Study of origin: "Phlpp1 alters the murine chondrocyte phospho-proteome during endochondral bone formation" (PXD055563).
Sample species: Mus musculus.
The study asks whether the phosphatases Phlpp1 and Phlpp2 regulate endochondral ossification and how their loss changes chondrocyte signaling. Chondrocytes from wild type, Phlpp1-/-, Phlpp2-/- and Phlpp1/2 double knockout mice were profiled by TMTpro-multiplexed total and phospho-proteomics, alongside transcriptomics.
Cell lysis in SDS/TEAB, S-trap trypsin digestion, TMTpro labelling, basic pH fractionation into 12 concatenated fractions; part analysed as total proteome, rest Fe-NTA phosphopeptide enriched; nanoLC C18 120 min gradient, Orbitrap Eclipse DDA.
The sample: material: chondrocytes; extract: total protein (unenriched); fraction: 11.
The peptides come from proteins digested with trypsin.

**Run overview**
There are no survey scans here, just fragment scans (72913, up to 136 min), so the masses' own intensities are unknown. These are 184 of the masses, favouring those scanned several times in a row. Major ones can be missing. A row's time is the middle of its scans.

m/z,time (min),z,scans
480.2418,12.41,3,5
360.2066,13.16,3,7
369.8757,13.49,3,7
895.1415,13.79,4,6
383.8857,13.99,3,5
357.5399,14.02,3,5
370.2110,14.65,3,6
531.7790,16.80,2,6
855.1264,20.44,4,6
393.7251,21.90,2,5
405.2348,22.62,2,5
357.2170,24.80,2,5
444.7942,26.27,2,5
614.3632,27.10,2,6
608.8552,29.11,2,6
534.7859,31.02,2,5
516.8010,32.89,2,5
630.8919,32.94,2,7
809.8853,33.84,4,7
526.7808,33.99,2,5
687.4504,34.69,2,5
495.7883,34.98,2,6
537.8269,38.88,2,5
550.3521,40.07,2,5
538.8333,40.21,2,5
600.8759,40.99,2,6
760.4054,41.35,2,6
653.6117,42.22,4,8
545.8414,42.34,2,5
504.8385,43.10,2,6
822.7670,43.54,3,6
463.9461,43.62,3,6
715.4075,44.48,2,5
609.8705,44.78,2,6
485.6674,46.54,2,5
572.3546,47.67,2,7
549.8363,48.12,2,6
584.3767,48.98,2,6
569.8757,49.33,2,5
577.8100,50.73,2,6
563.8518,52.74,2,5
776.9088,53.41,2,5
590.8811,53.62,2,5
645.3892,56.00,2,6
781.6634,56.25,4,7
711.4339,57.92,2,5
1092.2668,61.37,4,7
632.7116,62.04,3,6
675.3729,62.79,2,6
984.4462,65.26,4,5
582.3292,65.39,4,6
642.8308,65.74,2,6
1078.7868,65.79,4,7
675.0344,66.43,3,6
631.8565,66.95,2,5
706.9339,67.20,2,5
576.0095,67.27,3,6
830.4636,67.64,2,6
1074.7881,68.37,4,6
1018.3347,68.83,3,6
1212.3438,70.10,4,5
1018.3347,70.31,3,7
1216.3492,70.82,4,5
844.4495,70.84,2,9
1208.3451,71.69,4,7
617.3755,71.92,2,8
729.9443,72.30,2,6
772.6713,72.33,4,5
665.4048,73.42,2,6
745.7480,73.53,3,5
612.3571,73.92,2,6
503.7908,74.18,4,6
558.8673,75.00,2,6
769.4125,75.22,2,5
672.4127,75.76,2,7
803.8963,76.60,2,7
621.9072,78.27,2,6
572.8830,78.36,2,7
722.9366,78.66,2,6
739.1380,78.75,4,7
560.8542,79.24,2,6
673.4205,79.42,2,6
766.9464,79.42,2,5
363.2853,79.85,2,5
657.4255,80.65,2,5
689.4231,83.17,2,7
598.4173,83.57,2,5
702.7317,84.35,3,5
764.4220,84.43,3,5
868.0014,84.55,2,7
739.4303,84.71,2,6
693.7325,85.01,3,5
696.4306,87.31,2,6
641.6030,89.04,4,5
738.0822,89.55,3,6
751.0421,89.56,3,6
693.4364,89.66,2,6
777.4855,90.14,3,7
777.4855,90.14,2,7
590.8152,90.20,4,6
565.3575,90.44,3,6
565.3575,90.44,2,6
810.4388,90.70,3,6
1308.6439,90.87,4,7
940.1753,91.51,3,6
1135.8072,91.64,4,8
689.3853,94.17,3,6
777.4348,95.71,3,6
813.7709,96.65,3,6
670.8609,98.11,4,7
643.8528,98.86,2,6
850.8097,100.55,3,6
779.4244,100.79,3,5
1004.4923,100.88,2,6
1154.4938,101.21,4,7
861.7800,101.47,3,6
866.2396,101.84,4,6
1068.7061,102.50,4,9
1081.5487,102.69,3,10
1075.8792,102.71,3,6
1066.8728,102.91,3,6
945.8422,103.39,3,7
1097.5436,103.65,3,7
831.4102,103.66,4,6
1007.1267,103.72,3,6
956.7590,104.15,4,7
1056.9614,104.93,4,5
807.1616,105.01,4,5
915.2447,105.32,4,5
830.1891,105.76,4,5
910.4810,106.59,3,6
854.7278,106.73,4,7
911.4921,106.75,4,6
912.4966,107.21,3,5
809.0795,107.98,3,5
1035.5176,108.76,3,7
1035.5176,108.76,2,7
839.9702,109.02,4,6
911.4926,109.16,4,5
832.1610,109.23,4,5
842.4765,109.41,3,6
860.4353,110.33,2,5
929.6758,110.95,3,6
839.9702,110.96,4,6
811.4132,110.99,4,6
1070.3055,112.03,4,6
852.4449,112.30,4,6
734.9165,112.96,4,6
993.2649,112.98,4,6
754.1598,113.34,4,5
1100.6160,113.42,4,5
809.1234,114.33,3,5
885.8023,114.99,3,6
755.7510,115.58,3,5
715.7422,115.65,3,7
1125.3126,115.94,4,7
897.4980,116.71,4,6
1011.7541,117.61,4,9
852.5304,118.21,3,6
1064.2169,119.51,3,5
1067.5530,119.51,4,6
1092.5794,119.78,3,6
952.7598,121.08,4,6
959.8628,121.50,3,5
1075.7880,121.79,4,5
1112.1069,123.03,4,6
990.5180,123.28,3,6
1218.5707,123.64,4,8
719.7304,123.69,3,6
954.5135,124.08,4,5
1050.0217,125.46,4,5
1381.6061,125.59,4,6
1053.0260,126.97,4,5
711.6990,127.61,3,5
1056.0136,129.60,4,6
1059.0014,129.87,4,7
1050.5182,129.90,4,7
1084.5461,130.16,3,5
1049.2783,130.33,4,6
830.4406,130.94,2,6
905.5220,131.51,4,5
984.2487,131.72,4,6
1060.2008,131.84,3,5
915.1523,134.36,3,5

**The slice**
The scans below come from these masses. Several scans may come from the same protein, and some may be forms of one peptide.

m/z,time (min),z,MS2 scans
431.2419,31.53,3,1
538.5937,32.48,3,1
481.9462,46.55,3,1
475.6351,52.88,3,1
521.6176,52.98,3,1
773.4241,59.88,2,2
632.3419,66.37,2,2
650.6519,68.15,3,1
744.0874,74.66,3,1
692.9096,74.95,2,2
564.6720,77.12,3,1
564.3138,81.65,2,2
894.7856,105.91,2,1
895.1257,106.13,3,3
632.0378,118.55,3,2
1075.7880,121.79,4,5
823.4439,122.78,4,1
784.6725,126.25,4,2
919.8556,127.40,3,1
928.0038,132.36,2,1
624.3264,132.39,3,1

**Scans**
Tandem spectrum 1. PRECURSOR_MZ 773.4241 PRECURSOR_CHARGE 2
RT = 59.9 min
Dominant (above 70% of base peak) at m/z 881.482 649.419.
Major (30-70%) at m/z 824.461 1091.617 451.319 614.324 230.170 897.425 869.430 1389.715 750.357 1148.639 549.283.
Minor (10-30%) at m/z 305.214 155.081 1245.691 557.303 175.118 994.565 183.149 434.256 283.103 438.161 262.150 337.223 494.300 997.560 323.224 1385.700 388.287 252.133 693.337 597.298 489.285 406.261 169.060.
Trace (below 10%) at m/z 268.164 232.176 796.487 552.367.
Shortlist: {"[TMTpro]-EDGSGFPTK[TMTpro]": "99%"}
Fragment ions:
* 649.42 = y3
* 451.32 = y1
* 897.43 = b6
* 869.43 = a6
* 750.36 = b5
* 549.28 = b2
* 305.21 = intact tag
* 434.26 = b1
* 997.56 = y7
* 693.34 = b4
* 406.26 = a1
* 796.49 = y4
* 552.37 = y2

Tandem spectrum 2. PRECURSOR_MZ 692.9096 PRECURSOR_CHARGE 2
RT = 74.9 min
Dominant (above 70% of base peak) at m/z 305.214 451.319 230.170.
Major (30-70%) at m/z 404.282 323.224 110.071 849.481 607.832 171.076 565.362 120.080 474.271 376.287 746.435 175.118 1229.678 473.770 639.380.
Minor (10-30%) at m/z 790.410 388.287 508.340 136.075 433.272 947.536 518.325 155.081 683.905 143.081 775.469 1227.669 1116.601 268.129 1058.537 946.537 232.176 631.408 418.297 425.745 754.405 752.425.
Shortlist: {"[TMTpro]-VNLDMGK[TMTpro]": "99%"}
Fragment ions:
* 305.21 = intact tag
* 451.32 = y1
* 404.28 = b1
* 849.48 = y5-H2O
* 376.29 = a1
* 746.44 = b4
* 639.38 = y3
* 508.34 = y2
* 518.33 = b2
* 683.91 = p-H2O++
* 631.41 = b3
* 754.41 = y4

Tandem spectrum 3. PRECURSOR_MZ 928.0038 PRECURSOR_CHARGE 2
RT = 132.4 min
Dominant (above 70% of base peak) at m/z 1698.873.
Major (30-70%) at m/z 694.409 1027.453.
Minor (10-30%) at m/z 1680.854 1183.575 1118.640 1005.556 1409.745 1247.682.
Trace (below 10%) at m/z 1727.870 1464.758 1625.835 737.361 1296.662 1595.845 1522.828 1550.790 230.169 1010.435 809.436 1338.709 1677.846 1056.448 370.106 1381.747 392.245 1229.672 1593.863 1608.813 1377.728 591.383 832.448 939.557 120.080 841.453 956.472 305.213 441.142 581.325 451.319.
Shortlist: {"[TMTpro]-SSEELPVDIILASVG, carrying a sodium ion in place of a proton (+21.982 Da) at an undetermined site": "90%"}
Fragment ions:
* 1183.58 = b8
* 1118.64 = y11
* 1005.56 = y10
* 1409.75 = b10
* 1247.68 = y12
* 737.36 = b4
* 1296.66 = b9
* 1522.83 = b11
* 809.44 = y8
* 1381.75 = a10
* 392.25 = b1
* 1229.67 = y12-H2O
* 1593.86 = b12
* 305.21 = intact tag

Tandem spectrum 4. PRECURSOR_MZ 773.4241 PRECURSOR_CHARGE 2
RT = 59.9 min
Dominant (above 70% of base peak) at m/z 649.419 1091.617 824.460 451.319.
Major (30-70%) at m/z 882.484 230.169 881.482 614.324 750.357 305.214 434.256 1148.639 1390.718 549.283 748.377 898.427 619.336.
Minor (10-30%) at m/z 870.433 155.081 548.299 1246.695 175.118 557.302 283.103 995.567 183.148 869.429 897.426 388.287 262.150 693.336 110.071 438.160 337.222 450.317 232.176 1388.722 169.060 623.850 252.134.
The same precursor as scan 1 and at about the same time. Recurring here: scan 1's b1, b2, b4, b5, b6, y1 and y3.
Shortlist: {"[TMTpro]-EDGSGFPTK[TMTpro]": "99%"}
Fragment ions:
* 649.42 = y3
* 451.32 = y1
* 750.36 = b5
* 305.21 = intact tag
* 434.26 = b1
* 549.28 = b2
* 869.43 = a6
* 897.43 = b6
* 693.34 = b4

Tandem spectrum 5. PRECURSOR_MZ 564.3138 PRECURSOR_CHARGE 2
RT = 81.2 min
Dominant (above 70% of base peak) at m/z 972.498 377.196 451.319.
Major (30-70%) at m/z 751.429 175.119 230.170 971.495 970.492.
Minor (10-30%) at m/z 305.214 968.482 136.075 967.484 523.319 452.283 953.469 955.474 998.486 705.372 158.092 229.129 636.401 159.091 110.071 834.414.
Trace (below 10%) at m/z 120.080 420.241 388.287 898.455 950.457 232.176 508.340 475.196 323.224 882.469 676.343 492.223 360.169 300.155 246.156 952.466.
Shortlist: {"[TMTpro]-FALDMAR": "99%"}
Fragment ions:
* 377.20 = y3
* 751.43 = b4
* 175.12 = y1
* 305.21 = intact tag
* 523.32 = b2
* 452.28 = b1
* 158.09 = y1-NH3
* 229.13 = y2-NH3
* 636.40 = b3
* 120.08 = Imm-F
* 475.20 = y4-NH3
* 882.47 = b5
* 676.34 = y6
* 492.22 = y4
* 360.17 = y3-NH3
* 300.16 = internal ALD
* 246.16 = y2

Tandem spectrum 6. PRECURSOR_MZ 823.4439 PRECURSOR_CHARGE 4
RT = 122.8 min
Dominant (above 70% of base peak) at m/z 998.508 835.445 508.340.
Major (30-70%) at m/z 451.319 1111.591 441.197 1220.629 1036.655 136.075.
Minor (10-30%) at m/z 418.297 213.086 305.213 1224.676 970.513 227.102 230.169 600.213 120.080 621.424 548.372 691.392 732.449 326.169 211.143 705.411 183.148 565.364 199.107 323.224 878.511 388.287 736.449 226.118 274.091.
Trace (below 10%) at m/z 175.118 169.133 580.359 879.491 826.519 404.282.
Shortlist: {"[TMTpro]-LSADSGYIIPLPDIDPVPEEEDLGK[TMTpro]": "90%"}
Fragment ions:
* 998.51 = b7
* 835.45 = b6
* 508.34 = y2
* 451.32 = y1
* 1111.59 = b8
* 441.20 = internal PDID
* 1220.63 = y8
* 136.08 = Imm-Y
* 418.30 = b1
* 213.09 = internal PD
* 305.21 = intact tag
* 1224.68 = b9
* 970.51 = a7
* 227.10 = internal PE
* 600.21 = internal PEEED
* 621.42 = y3
* 548.37 = a3
* 691.39 = b4
* 326.17 = internal LPD
* 211.14 = internal IP
* 183.15 = internal IP-CO
* 199.11 = internal PE-CO
* 736.45 = y4

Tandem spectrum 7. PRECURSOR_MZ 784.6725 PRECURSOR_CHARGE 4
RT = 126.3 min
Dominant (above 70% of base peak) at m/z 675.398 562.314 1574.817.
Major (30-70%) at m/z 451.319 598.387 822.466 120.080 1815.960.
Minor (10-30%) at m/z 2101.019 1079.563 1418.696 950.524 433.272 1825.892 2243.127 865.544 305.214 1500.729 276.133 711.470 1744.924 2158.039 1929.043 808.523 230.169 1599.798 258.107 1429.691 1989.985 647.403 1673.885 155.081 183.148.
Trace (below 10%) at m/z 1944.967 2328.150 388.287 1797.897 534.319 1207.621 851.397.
Shortlist: {"[TMTpro]-QEIFQEQLAAVPEFQGLGPLFK[TMTpro] with a calcium ion in place of two protons (+37.947 Da) (unlocalised)": "90%"}
Fragment ions:
* 675.40 = b3
* 562.31 = b2
* 1574.82 = y11
* 451.32 = y1
* 598.39 = y2
* 822.47 = b4
* 120.08 = Imm-F
* 1815.96 = y14
* 2101.02 = b15
* 1079.56 = b6
* 950.52 = b5
* 433.27 = b1
* 1825.89 = b13
* 865.54 = y5
* 305.21 = intact tag
* 276.13 = internal FQ
* 711.47 = y3
* 1744.92 = y13
* 2158.04 = b16
* 1929.04 = y15
* 808.52 = y4
* 258.11 = internal QE
* 647.40 = a3
* 1673.89 = y12
* 155.08 = internal GP
* 2328.15 = b18
* 1797.90 = a13
* 534.32 = a2
* 1207.62 = b7

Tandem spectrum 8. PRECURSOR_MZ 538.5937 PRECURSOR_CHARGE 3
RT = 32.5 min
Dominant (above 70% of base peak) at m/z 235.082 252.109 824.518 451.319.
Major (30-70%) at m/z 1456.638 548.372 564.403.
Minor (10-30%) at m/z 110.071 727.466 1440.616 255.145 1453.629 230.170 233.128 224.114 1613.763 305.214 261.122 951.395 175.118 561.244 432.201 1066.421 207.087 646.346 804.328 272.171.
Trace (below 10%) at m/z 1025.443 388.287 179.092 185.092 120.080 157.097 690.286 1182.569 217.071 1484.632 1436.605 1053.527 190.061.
Shortlist: {"[TMTpro]-SRDFNEEC[Carbamidomethyl]PR": "99%"}
Fragment ions:
* 255.15 = y2-NH3
* 1613.76 = p
* 305.21 = intact tag
* 951.40 = y7
* 175.12 = y1
* 561.24 = y4
* 432.20 = y3
* 1066.42 = y8
* 646.35 = b3-NH3
* 804.33 = y6
* 272.17 = y2
* 120.08 = Imm-F
* 690.29 = y5
* 1182.57 = b7
* 1053.53 = b6

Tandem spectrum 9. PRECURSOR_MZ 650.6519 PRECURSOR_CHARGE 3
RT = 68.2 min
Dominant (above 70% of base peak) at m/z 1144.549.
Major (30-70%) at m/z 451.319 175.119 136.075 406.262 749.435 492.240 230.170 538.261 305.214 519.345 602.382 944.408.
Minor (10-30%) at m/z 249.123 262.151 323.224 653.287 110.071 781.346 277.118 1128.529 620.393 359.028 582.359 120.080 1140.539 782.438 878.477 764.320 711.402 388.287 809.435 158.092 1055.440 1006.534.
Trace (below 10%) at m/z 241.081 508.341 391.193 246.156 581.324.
Shortlist: {"[TMTpro]-TLTEEQYQDFESR": "99%"}
Fragment ions:
* 175.12 = y1
* 136.08 = Imm-Y
* 406.26 = b1
* 749.44 = b4
* 538.26 = y4
* 305.21 = intact tag
* 519.35 = b2
* 602.38 = b3-H2O
* 944.41 = y7
* 249.12 = internal FE-CO
* 262.15 = y2
* 653.29 = y5
* 781.35 = y6
* 277.12 = internal FE
* 620.39 = b3
* 120.08 = Imm-F
* 878.48 = b5
* 764.32 = y6-NH3
* 158.09 = y1-NH3
* 1055.44 = y8-NH3
* 1006.53 = b6
* 391.19 = y3

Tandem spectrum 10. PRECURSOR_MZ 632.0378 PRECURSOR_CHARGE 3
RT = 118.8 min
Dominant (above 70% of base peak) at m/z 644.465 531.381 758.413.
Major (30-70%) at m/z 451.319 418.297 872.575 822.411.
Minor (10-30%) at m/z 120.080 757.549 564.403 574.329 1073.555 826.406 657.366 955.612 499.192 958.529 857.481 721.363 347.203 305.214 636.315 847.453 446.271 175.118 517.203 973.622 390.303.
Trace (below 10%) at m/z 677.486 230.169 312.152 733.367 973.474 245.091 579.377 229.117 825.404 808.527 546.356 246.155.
Shortlist: {"[TMTpro]-LLLLDTVTM[Oxidation]QVTAR": "99%"}
Fragment ions:
* 644.47 = b3
* 531.38 = b2
* 758.41 = y7-CH4SO
* 418.30 = b1
* 872.58 = b5
* 822.41 = y7
* 757.55 = b4
* 574.33 = y5
* 1073.56 = y10-CH4SO
* 657.37 = y6-CH4SO
* 955.61 = b6-H2O
* 958.53 = y9-CH4SO
* 857.48 = y8-CH4SO
* 721.36 = y6
* 347.20 = y3
* 305.21 = intact tag
* 446.27 = y4
* 175.12 = y1
* 973.62 = b6
* 390.30 = a1
* 229.12 = internal LD
* 246.16 = y2

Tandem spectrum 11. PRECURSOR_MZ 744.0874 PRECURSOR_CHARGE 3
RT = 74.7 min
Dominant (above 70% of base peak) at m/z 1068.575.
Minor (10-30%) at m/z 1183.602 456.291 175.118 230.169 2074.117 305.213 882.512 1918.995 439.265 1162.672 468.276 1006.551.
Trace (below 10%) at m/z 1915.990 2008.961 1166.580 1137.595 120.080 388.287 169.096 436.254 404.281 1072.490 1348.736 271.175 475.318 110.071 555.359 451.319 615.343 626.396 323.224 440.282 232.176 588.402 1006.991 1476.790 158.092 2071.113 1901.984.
Shortlist: {"[TMTpro]-YFK[TMTpro]N[Deamidated]GEQQAVPALR": "99%"}
Fragment ions:
* 1068.58 = y10
* 1183.60 = y11
* 456.29 = y4
* 175.12 = y1
* 305.21 = intact tag
* 882.51 = y8
* 439.27 = y4-NH3
* 1162.67 = b4
* 468.28 = b1
* 1166.58 = y11-NH3
* 120.08 = Imm-F
* 169.10 = internal PA
* 1348.74 = b6
* 271.18 = y2-NH3
* 555.36 = y5
* 615.34 = b2
* 626.40 = y6
* 440.28 = a1
* 1476.79 = b7
* 158.09 = y1-NH3

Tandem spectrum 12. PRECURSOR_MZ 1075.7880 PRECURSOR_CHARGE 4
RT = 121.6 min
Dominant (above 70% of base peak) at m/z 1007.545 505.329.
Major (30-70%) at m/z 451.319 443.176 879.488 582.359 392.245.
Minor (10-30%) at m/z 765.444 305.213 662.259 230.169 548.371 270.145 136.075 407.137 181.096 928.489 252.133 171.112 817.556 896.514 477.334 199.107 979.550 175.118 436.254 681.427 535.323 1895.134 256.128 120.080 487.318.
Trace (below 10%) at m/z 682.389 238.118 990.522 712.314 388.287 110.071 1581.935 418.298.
Shortlist: {"[TMTpro]-SLPYNQPGTC[Carbamidomethyl]YTLVALPTEDPTAVAC[Carbamidomethyl]TFSC[Carbamidomethyl]VMK[TMTpro]": "90%"}
Fragment ions:
* 1007.55 = b6
* 505.33 = b2
* 451.32 = y1
* 443.18 = internal PTED
* 879.49 = b5
* 582.36 = y2
* 392.25 = b1
* 765.44 = b4
* 305.21 = intact tag
* 270.15 = internal PTA
* 136.08 = Imm-Y
* 181.10 = internal PT-H2O
* 928.49 = y5
* 252.13 = internal PTA-H2O
* 171.11 = internal VA
* 477.33 = a2
* 199.11 = internal PT
* 979.55 = a6
* 681.43 = y3
* 256.13 = internal PGT
* 120.08 = Imm-F
* 487.32 = b2-H2O
* 238.12 = internal PGT-H2O
* 990.52 = b6-NH3

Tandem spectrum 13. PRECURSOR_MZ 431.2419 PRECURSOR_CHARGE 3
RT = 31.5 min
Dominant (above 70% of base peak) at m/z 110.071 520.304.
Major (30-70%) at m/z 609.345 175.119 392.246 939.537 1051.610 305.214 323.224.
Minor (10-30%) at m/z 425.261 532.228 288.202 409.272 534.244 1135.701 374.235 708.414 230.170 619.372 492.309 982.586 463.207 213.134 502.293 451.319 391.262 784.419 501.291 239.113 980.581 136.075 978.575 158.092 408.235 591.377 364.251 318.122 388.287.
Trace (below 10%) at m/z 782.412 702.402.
Shortlist: {"[TMTpro]-SQVM[Oxidation]THLR": "99%"}
Fragment ions:
* 110.07 = Imm-H
* 520.30 = b2
* 609.35 = y5-CH4SO
* 175.12 = y1
* 392.25 = b1
* 305.21 = intact tag
* 425.26 = y3
* 288.20 = y2
* 708.41 = y6-CH4SO
* 619.37 = b3
* 492.31 = a2
* 213.13 = y3++
* 502.29 = b2-H2O
* 239.11 = internal TH
* 158.09 = y1-NH3
* 408.24 = y3-NH3
* 591.38 = a3
* 364.25 = a1

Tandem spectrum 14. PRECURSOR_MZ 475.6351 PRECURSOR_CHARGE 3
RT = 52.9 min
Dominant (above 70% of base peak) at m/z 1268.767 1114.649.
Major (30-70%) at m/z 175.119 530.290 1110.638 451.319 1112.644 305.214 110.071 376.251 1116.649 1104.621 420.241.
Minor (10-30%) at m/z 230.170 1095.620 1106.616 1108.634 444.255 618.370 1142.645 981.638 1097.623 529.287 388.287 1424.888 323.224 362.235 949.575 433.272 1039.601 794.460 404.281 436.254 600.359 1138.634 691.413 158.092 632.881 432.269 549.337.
Shortlist: {"[TMTpro]-MLK[TMTpro]PTAR": "90%"}
Fragment ions:
* 175.12 = y1
* 305.21 = intact tag
* 444.26 = y4
* 981.64 = b3
* 1424.89 = p
* 436.25 = b1
* 158.09 = y1-NH3
* 549.34 = b2

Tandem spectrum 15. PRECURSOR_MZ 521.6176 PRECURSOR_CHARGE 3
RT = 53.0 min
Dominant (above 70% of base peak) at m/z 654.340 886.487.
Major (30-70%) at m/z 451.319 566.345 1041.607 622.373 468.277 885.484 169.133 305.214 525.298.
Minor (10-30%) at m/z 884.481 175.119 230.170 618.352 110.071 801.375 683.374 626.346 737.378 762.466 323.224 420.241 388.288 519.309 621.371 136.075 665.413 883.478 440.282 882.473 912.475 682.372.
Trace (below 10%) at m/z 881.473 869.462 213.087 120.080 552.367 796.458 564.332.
Shortlist: {"[TMTpro]-YGEM[Oxidation]PVDK[TMTpro]": "99%"}
Fragment ions:
* 654.34 = b3
* 451.32 = y1
* 566.35 = y2
* 468.28 = b1
* 305.21 = intact tag
* 525.30 = b2
* 801.38 = b4
* 626.35 = a3
* 737.38 = b4-CH4SO
* 762.47 = y4
* 136.08 = Imm-Y
* 665.41 = y3
* 440.28 = a1

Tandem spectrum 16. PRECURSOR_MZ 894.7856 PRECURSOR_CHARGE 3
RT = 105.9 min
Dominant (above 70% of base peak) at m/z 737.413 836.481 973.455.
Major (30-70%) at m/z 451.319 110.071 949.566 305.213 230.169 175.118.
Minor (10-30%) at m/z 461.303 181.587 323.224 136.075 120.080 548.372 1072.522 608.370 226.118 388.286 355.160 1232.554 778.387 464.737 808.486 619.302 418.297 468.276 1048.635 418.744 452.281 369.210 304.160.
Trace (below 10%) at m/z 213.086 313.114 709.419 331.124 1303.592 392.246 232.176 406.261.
Shortlist: {"[TMTpro]-GVFEVIVDQSAC[Carbamidomethyl]VPQESVEER picked at isotope +1": "99%"}
Fragment ions:
* 737.41 = b4
* 836.48 = b5
* 973.46 = y8
* 949.57 = b6
* 305.21 = intact tag
* 175.12 = y1
* 461.30 = b2
* 120.08 = Imm-F
* 1072.52 = y9
* 608.37 = b3
* 226.12 = internal PQ
* 355.16 = internal PQE
* 1232.55 = y10
* 808.49 = a5
* 619.30 = y5
* 1048.64 = b7
* 304.16 = y2
* 313.11 = internal DQS-H2O
* 709.42 = a4
* 331.12 = internal DQS
* 1303.59 = y11

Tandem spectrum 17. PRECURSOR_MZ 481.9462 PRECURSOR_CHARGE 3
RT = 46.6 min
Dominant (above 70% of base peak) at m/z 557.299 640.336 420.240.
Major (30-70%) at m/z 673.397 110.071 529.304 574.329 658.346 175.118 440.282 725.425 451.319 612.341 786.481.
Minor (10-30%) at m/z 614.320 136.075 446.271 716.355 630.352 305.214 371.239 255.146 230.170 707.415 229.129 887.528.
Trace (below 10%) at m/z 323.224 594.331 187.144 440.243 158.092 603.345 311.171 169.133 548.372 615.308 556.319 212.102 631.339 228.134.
Shortlist: {"[TMTpro]-DHTLVQTVAR": "99%"}
Fragment ions:
* 557.30 = b2
* 640.34 = b3-H2O
* 420.24 = b1
* 673.40 = y6
* 110.07 = Imm-H
* 529.30 = a2
* 574.33 = y5
* 658.35 = b3
* 175.12 = y1
* 786.48 = y7
* 446.27 = y4
* 630.35 = a3
* 305.21 = intact tag
* 229.13 = y2-NH3
* 887.53 = y8
* 158.09 = y1-NH3
* 556.32 = y5-H2O
* 228.13 = internal VQ

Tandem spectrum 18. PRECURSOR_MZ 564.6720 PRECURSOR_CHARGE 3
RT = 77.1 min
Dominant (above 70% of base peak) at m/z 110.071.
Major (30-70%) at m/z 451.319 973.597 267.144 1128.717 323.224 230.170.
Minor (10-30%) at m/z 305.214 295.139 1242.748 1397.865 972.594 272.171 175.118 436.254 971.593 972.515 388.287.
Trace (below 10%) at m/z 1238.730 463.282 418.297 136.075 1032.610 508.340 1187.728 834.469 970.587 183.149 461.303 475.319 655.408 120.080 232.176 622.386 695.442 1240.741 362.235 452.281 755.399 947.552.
Shortlist: unknown

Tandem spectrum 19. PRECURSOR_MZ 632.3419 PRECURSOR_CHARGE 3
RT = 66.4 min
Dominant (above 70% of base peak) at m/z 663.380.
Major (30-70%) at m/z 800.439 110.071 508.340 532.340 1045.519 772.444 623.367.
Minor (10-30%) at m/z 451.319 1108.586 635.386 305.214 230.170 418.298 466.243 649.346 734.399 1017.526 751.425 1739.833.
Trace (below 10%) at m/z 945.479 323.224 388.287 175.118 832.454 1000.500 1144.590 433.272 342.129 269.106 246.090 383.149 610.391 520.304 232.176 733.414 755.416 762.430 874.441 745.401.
Shortlist: {"[TMTpro]-LNMHMNVQN[Deamidated]GK[TMTpro]": "99%"}
Fragment ions:
* 663.38 = b3
* 800.44 = b4
* 110.07 = Imm-H
* 508.34 = y2
* 532.34 = b2
* 1045.52 = b6
* 772.44 = a4
* 623.37 = y3
* 451.32 = y1
* 635.39 = a3
* 305.21 = intact tag
* 418.30 = b1
* 466.24 = b5++
* 734.40 = y4-NH3
* 1017.53 = a6
* 751.43 = y4
* 1144.59 = b7
* 269.11 = internal MH
* 246.09 = internal NM
* 383.15 = internal NMH
* 733.41 = y4-H2O

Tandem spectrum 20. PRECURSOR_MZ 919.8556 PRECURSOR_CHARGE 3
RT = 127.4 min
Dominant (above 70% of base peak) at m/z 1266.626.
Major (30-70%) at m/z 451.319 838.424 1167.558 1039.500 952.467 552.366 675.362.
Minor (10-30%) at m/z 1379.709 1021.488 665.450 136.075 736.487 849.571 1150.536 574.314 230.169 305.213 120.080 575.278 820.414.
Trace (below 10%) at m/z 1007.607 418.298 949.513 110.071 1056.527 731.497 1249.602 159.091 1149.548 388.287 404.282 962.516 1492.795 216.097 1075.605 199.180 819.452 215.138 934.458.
Shortlist: {"[TMTpro]-GPDTYNSQVLIESTVIALTK[TMTpro]": "99%"}
Fragment ions:
* 1266.63 = b9
* 451.32 = y1
* 838.42 = b5
* 1167.56 = b8
* 1039.50 = b7
* 952.47 = b6
* 552.37 = y2
* 675.36 = b4
* 1379.71 = b10
* 1021.49 = b7-H2O
* 665.45 = y3
* 136.08 = Imm-Y
* 736.49 = y4
* 849.57 = y5
* 1150.54 = b8-NH3
* 574.31 = b3
* 305.21 = intact tag
* 820.41 = b5-H2O
* 1249.60 = b9-NH3
* 1149.55 = b8-H2O
* 1492.80 = b11
* 216.10 = internal SQ
* 215.14 = internal LT
* 934.46 = b6-H2O

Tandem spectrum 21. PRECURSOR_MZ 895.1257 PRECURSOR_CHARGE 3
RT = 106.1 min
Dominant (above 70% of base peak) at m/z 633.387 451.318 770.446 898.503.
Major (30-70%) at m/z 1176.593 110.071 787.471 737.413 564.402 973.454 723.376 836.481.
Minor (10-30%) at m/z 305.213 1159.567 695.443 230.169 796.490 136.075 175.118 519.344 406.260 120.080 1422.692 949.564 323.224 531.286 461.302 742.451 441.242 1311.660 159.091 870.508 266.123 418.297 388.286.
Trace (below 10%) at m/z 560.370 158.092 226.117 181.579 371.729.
Shortlist: {"[TMTpro]-GVFEVIVDQSAC[Carbamidomethyl]VPQESVEER picked at isotope +2": "80%"}
Fragment ions:
* 737.41 = b4
* 973.45 = y8
* 836.48 = b5
* 305.21 = intact tag
* 175.12 = y1
* 120.08 = Imm-F
* 949.56 = b6
* 461.30 = b2
* 158.09 = y1-NH3

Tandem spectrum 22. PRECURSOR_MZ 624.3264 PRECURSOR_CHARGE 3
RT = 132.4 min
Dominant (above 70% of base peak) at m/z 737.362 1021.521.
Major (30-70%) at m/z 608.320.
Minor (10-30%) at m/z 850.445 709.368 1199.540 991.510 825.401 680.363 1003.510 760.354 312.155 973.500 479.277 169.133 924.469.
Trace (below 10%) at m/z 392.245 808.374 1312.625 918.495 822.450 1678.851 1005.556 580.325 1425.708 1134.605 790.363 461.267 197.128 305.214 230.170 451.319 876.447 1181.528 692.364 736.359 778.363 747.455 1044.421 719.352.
Compared with scan 3, the neutral mass is about 15.96 Da heavier. Recurring here: scan 3's b1 and b4. Moved by the same mass: scan 3's b8 to 1199.54, b9 to 1312.63, b10 to 1425.71, y8 to 825.40, y10 to 1021.52.
Shortlist: {"[TMTpro]-SSEELPVDIILASVG + a calcium ion in place of two protons (+37.947 Da) (site open)": "90%"}
Fragment ions:
* 737.36 = b4
* 1021.52 = y10
* 608.32 = b3
* 850.45 = b5
* 709.37 = a4
* 1199.54 = b8
* 825.40 = y8
* 1003.51 = y10-H2O
* 479.28 = b2
* 169.13 = internal PV-CO
* 924.47 = y9
* 392.25 = b1
* 1312.63 = b9
* 822.45 = a5
* 1678.85 = b13-H2O
* 580.33 = a3
* 1425.71 = b10
* 1134.61 = y11
* 461.27 = b2-H2O
* 197.13 = internal PV
* 305.21 = intact tag
* 1181.53 = b8-H2O
* 719.35 = b4-H2O

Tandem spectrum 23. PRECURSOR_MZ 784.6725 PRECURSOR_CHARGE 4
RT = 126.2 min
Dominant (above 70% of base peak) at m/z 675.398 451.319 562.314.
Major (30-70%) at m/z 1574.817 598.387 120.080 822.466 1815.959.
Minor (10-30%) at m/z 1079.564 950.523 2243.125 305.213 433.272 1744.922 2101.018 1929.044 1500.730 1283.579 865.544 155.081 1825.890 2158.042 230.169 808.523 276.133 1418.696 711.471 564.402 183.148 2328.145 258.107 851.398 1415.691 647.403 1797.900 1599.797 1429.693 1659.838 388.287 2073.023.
Same precursor as scan 7 and at about the same time. The peaks in common include that scan's y2, y3, y4, y5, y11, y13, y14 and y15.
Shortlist: {"[TMTpro]-QEIFQEQLAAVPEFQGLGPLFK[TMTpro] + a calcium ion in place of two protons (+37.947 Da) (site open)": "90%"}
Fragment ions:
* 675.40 = b3
* 451.32 = y1
* 562.31 = b2
* 1574.82 = y11
* 598.39 = y2
* 120.08 = Imm-F
* 822.47 = b4
* 1815.96 = y14
* 1079.56 = b6
* 950.52 = b5
* 305.21 = intact tag
* 433.27 = b1
* 1744.92 = y13
* 2101.02 = b15
* 1929.04 = y15
* 865.54 = y5
* 155.08 = internal GP
* 1825.89 = b13
* 2158.04 = b16
* 808.52 = y4
* 276.13 = internal FQ
* 711.47 = y3
* 2328.15 = b18
* 258.11 = internal QE
* 647.40 = a3
* 1797.90 = a13
* 2073.02 = a15

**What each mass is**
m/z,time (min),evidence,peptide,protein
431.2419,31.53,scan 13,[TMTpro]-SQVM[Oxidation]THLR,App
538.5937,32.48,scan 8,[TMTpro]-SRDFNEEC[Carbamidomethyl]PR,Ilk
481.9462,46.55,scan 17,[TMTpro]-DHTLVQTVAR,Rrp1b
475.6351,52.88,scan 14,[TMTpro]-MLK[TMTpro]PTAR,Pdgfra
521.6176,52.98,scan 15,[TMTpro]-YGEM[Oxidation]PVDK[TMTpro],Ilk
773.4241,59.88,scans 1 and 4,[TMTpro]-EDGSGFPTK[TMTpro],Rrp1b
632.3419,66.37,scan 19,[TMTpro]-LNMHMNVQN[Deamidated]GK[TMTpro],App
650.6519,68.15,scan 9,[TMTpro]-TLTEEQYQDFESR,Atp9b
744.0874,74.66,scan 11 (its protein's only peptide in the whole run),[TMTpro]-YFK[TMTpro]N[Deamidated]GEQQAVPALR,Pdia5 (rests on one peptide)
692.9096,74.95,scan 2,[TMTpro]-VNLDMGK[TMTpro],Atp9b (or a close relative)
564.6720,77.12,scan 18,unknown,-
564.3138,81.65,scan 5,[TMTpro]-FALDMAR,Ilk
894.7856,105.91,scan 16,[TMTpro]-GVFEVIVDQSAC[Carbamidomethyl]VPQESVEER picked at isotope +1,Rrp1b
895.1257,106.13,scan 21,[TMTpro]-GVFEVIVDQSAC[Carbamidomethyl]VPQESVEER picked at isotope +2 (uncertain),"Rrp1b, if the peptide is right"
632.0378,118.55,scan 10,[TMTpro]-LLLLDTVTM[Oxidation]QVTAR,Copg1
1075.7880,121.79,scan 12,[TMTpro]-SLPYNQPGTC[Carbamidomethyl]YTLVALPTEDPTAVAC[Carbamidomethyl]TFSC[Carbamidomethyl]VMK[TMTpro],Copg1
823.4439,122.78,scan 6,[TMTpro]-LSADSGYIIPLPDIDPVPEEEDLGK[TMTpro],Pdgfra
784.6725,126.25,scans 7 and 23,[TMTpro]-QEIFQEQLAAVPEFQGLGPLFK[TMTpro] with a calcium ion in place of two protons (+37.947 Da) (unlocalised),Copg1
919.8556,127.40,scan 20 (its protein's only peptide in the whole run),[TMTpro]-GPDTYNSQVLIESTVIALTK[TMTpro],Nf1 (rests on one peptide)
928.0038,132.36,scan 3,"[TMTpro]-SSEELPVDIILASVG, carrying a sodium ion in place of a proton (+21.982 Da) at an undetermined site",Copg1
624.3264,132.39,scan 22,[TMTpro]-SSEELPVDIILASVG with a calcium ion in place of two protons (+37.947 Da) (unlocalised),Copg1

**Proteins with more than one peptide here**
- Scans 1, 4, 16 and 17: 3 peptides of Ribosomal RNA processing protein 1 homolog B (Rrp1b, Q91YK2). These scans cover residues 205-235 and 239-247 of its 724 residues. Scan 21 may belong here too.
- Scans 2 and 9: 2 peptides of Probable phospholipid-transporting ATPase IIB (Atp9b, P98195). These scans cover residues 425-431 and 693-705 of its 1146 residues. 1 of the peptides could also come from a close relative.
- Scans 3, 7, 10, 12, 22 and 23: 4 peptides of Coatomer subunit gamma-1 (Copg1, Q9QZE5). These scans cover residues 610-631, 697-729 and 846-874 of its 874 residues.
- Scans 5, 8 and 15: 3 peptides of Scaffold protein ILK (Ilk, O55222). These scans cover residues 132-139, 232-241 and 297-303 of its 452 residues.
- Scans 6 and 14: 2 peptides of Platelet-derived growth factor receptor alpha (Pdgfra, P26618). These scans cover residues 628-634 and 1012-1036 of its 1089 residues.
- Scans 13 and 19: 2 peptides of Amyloid-beta precursor protein (App, P12023). These scans cover residues 41-51 and 528-535 of its 770 residues.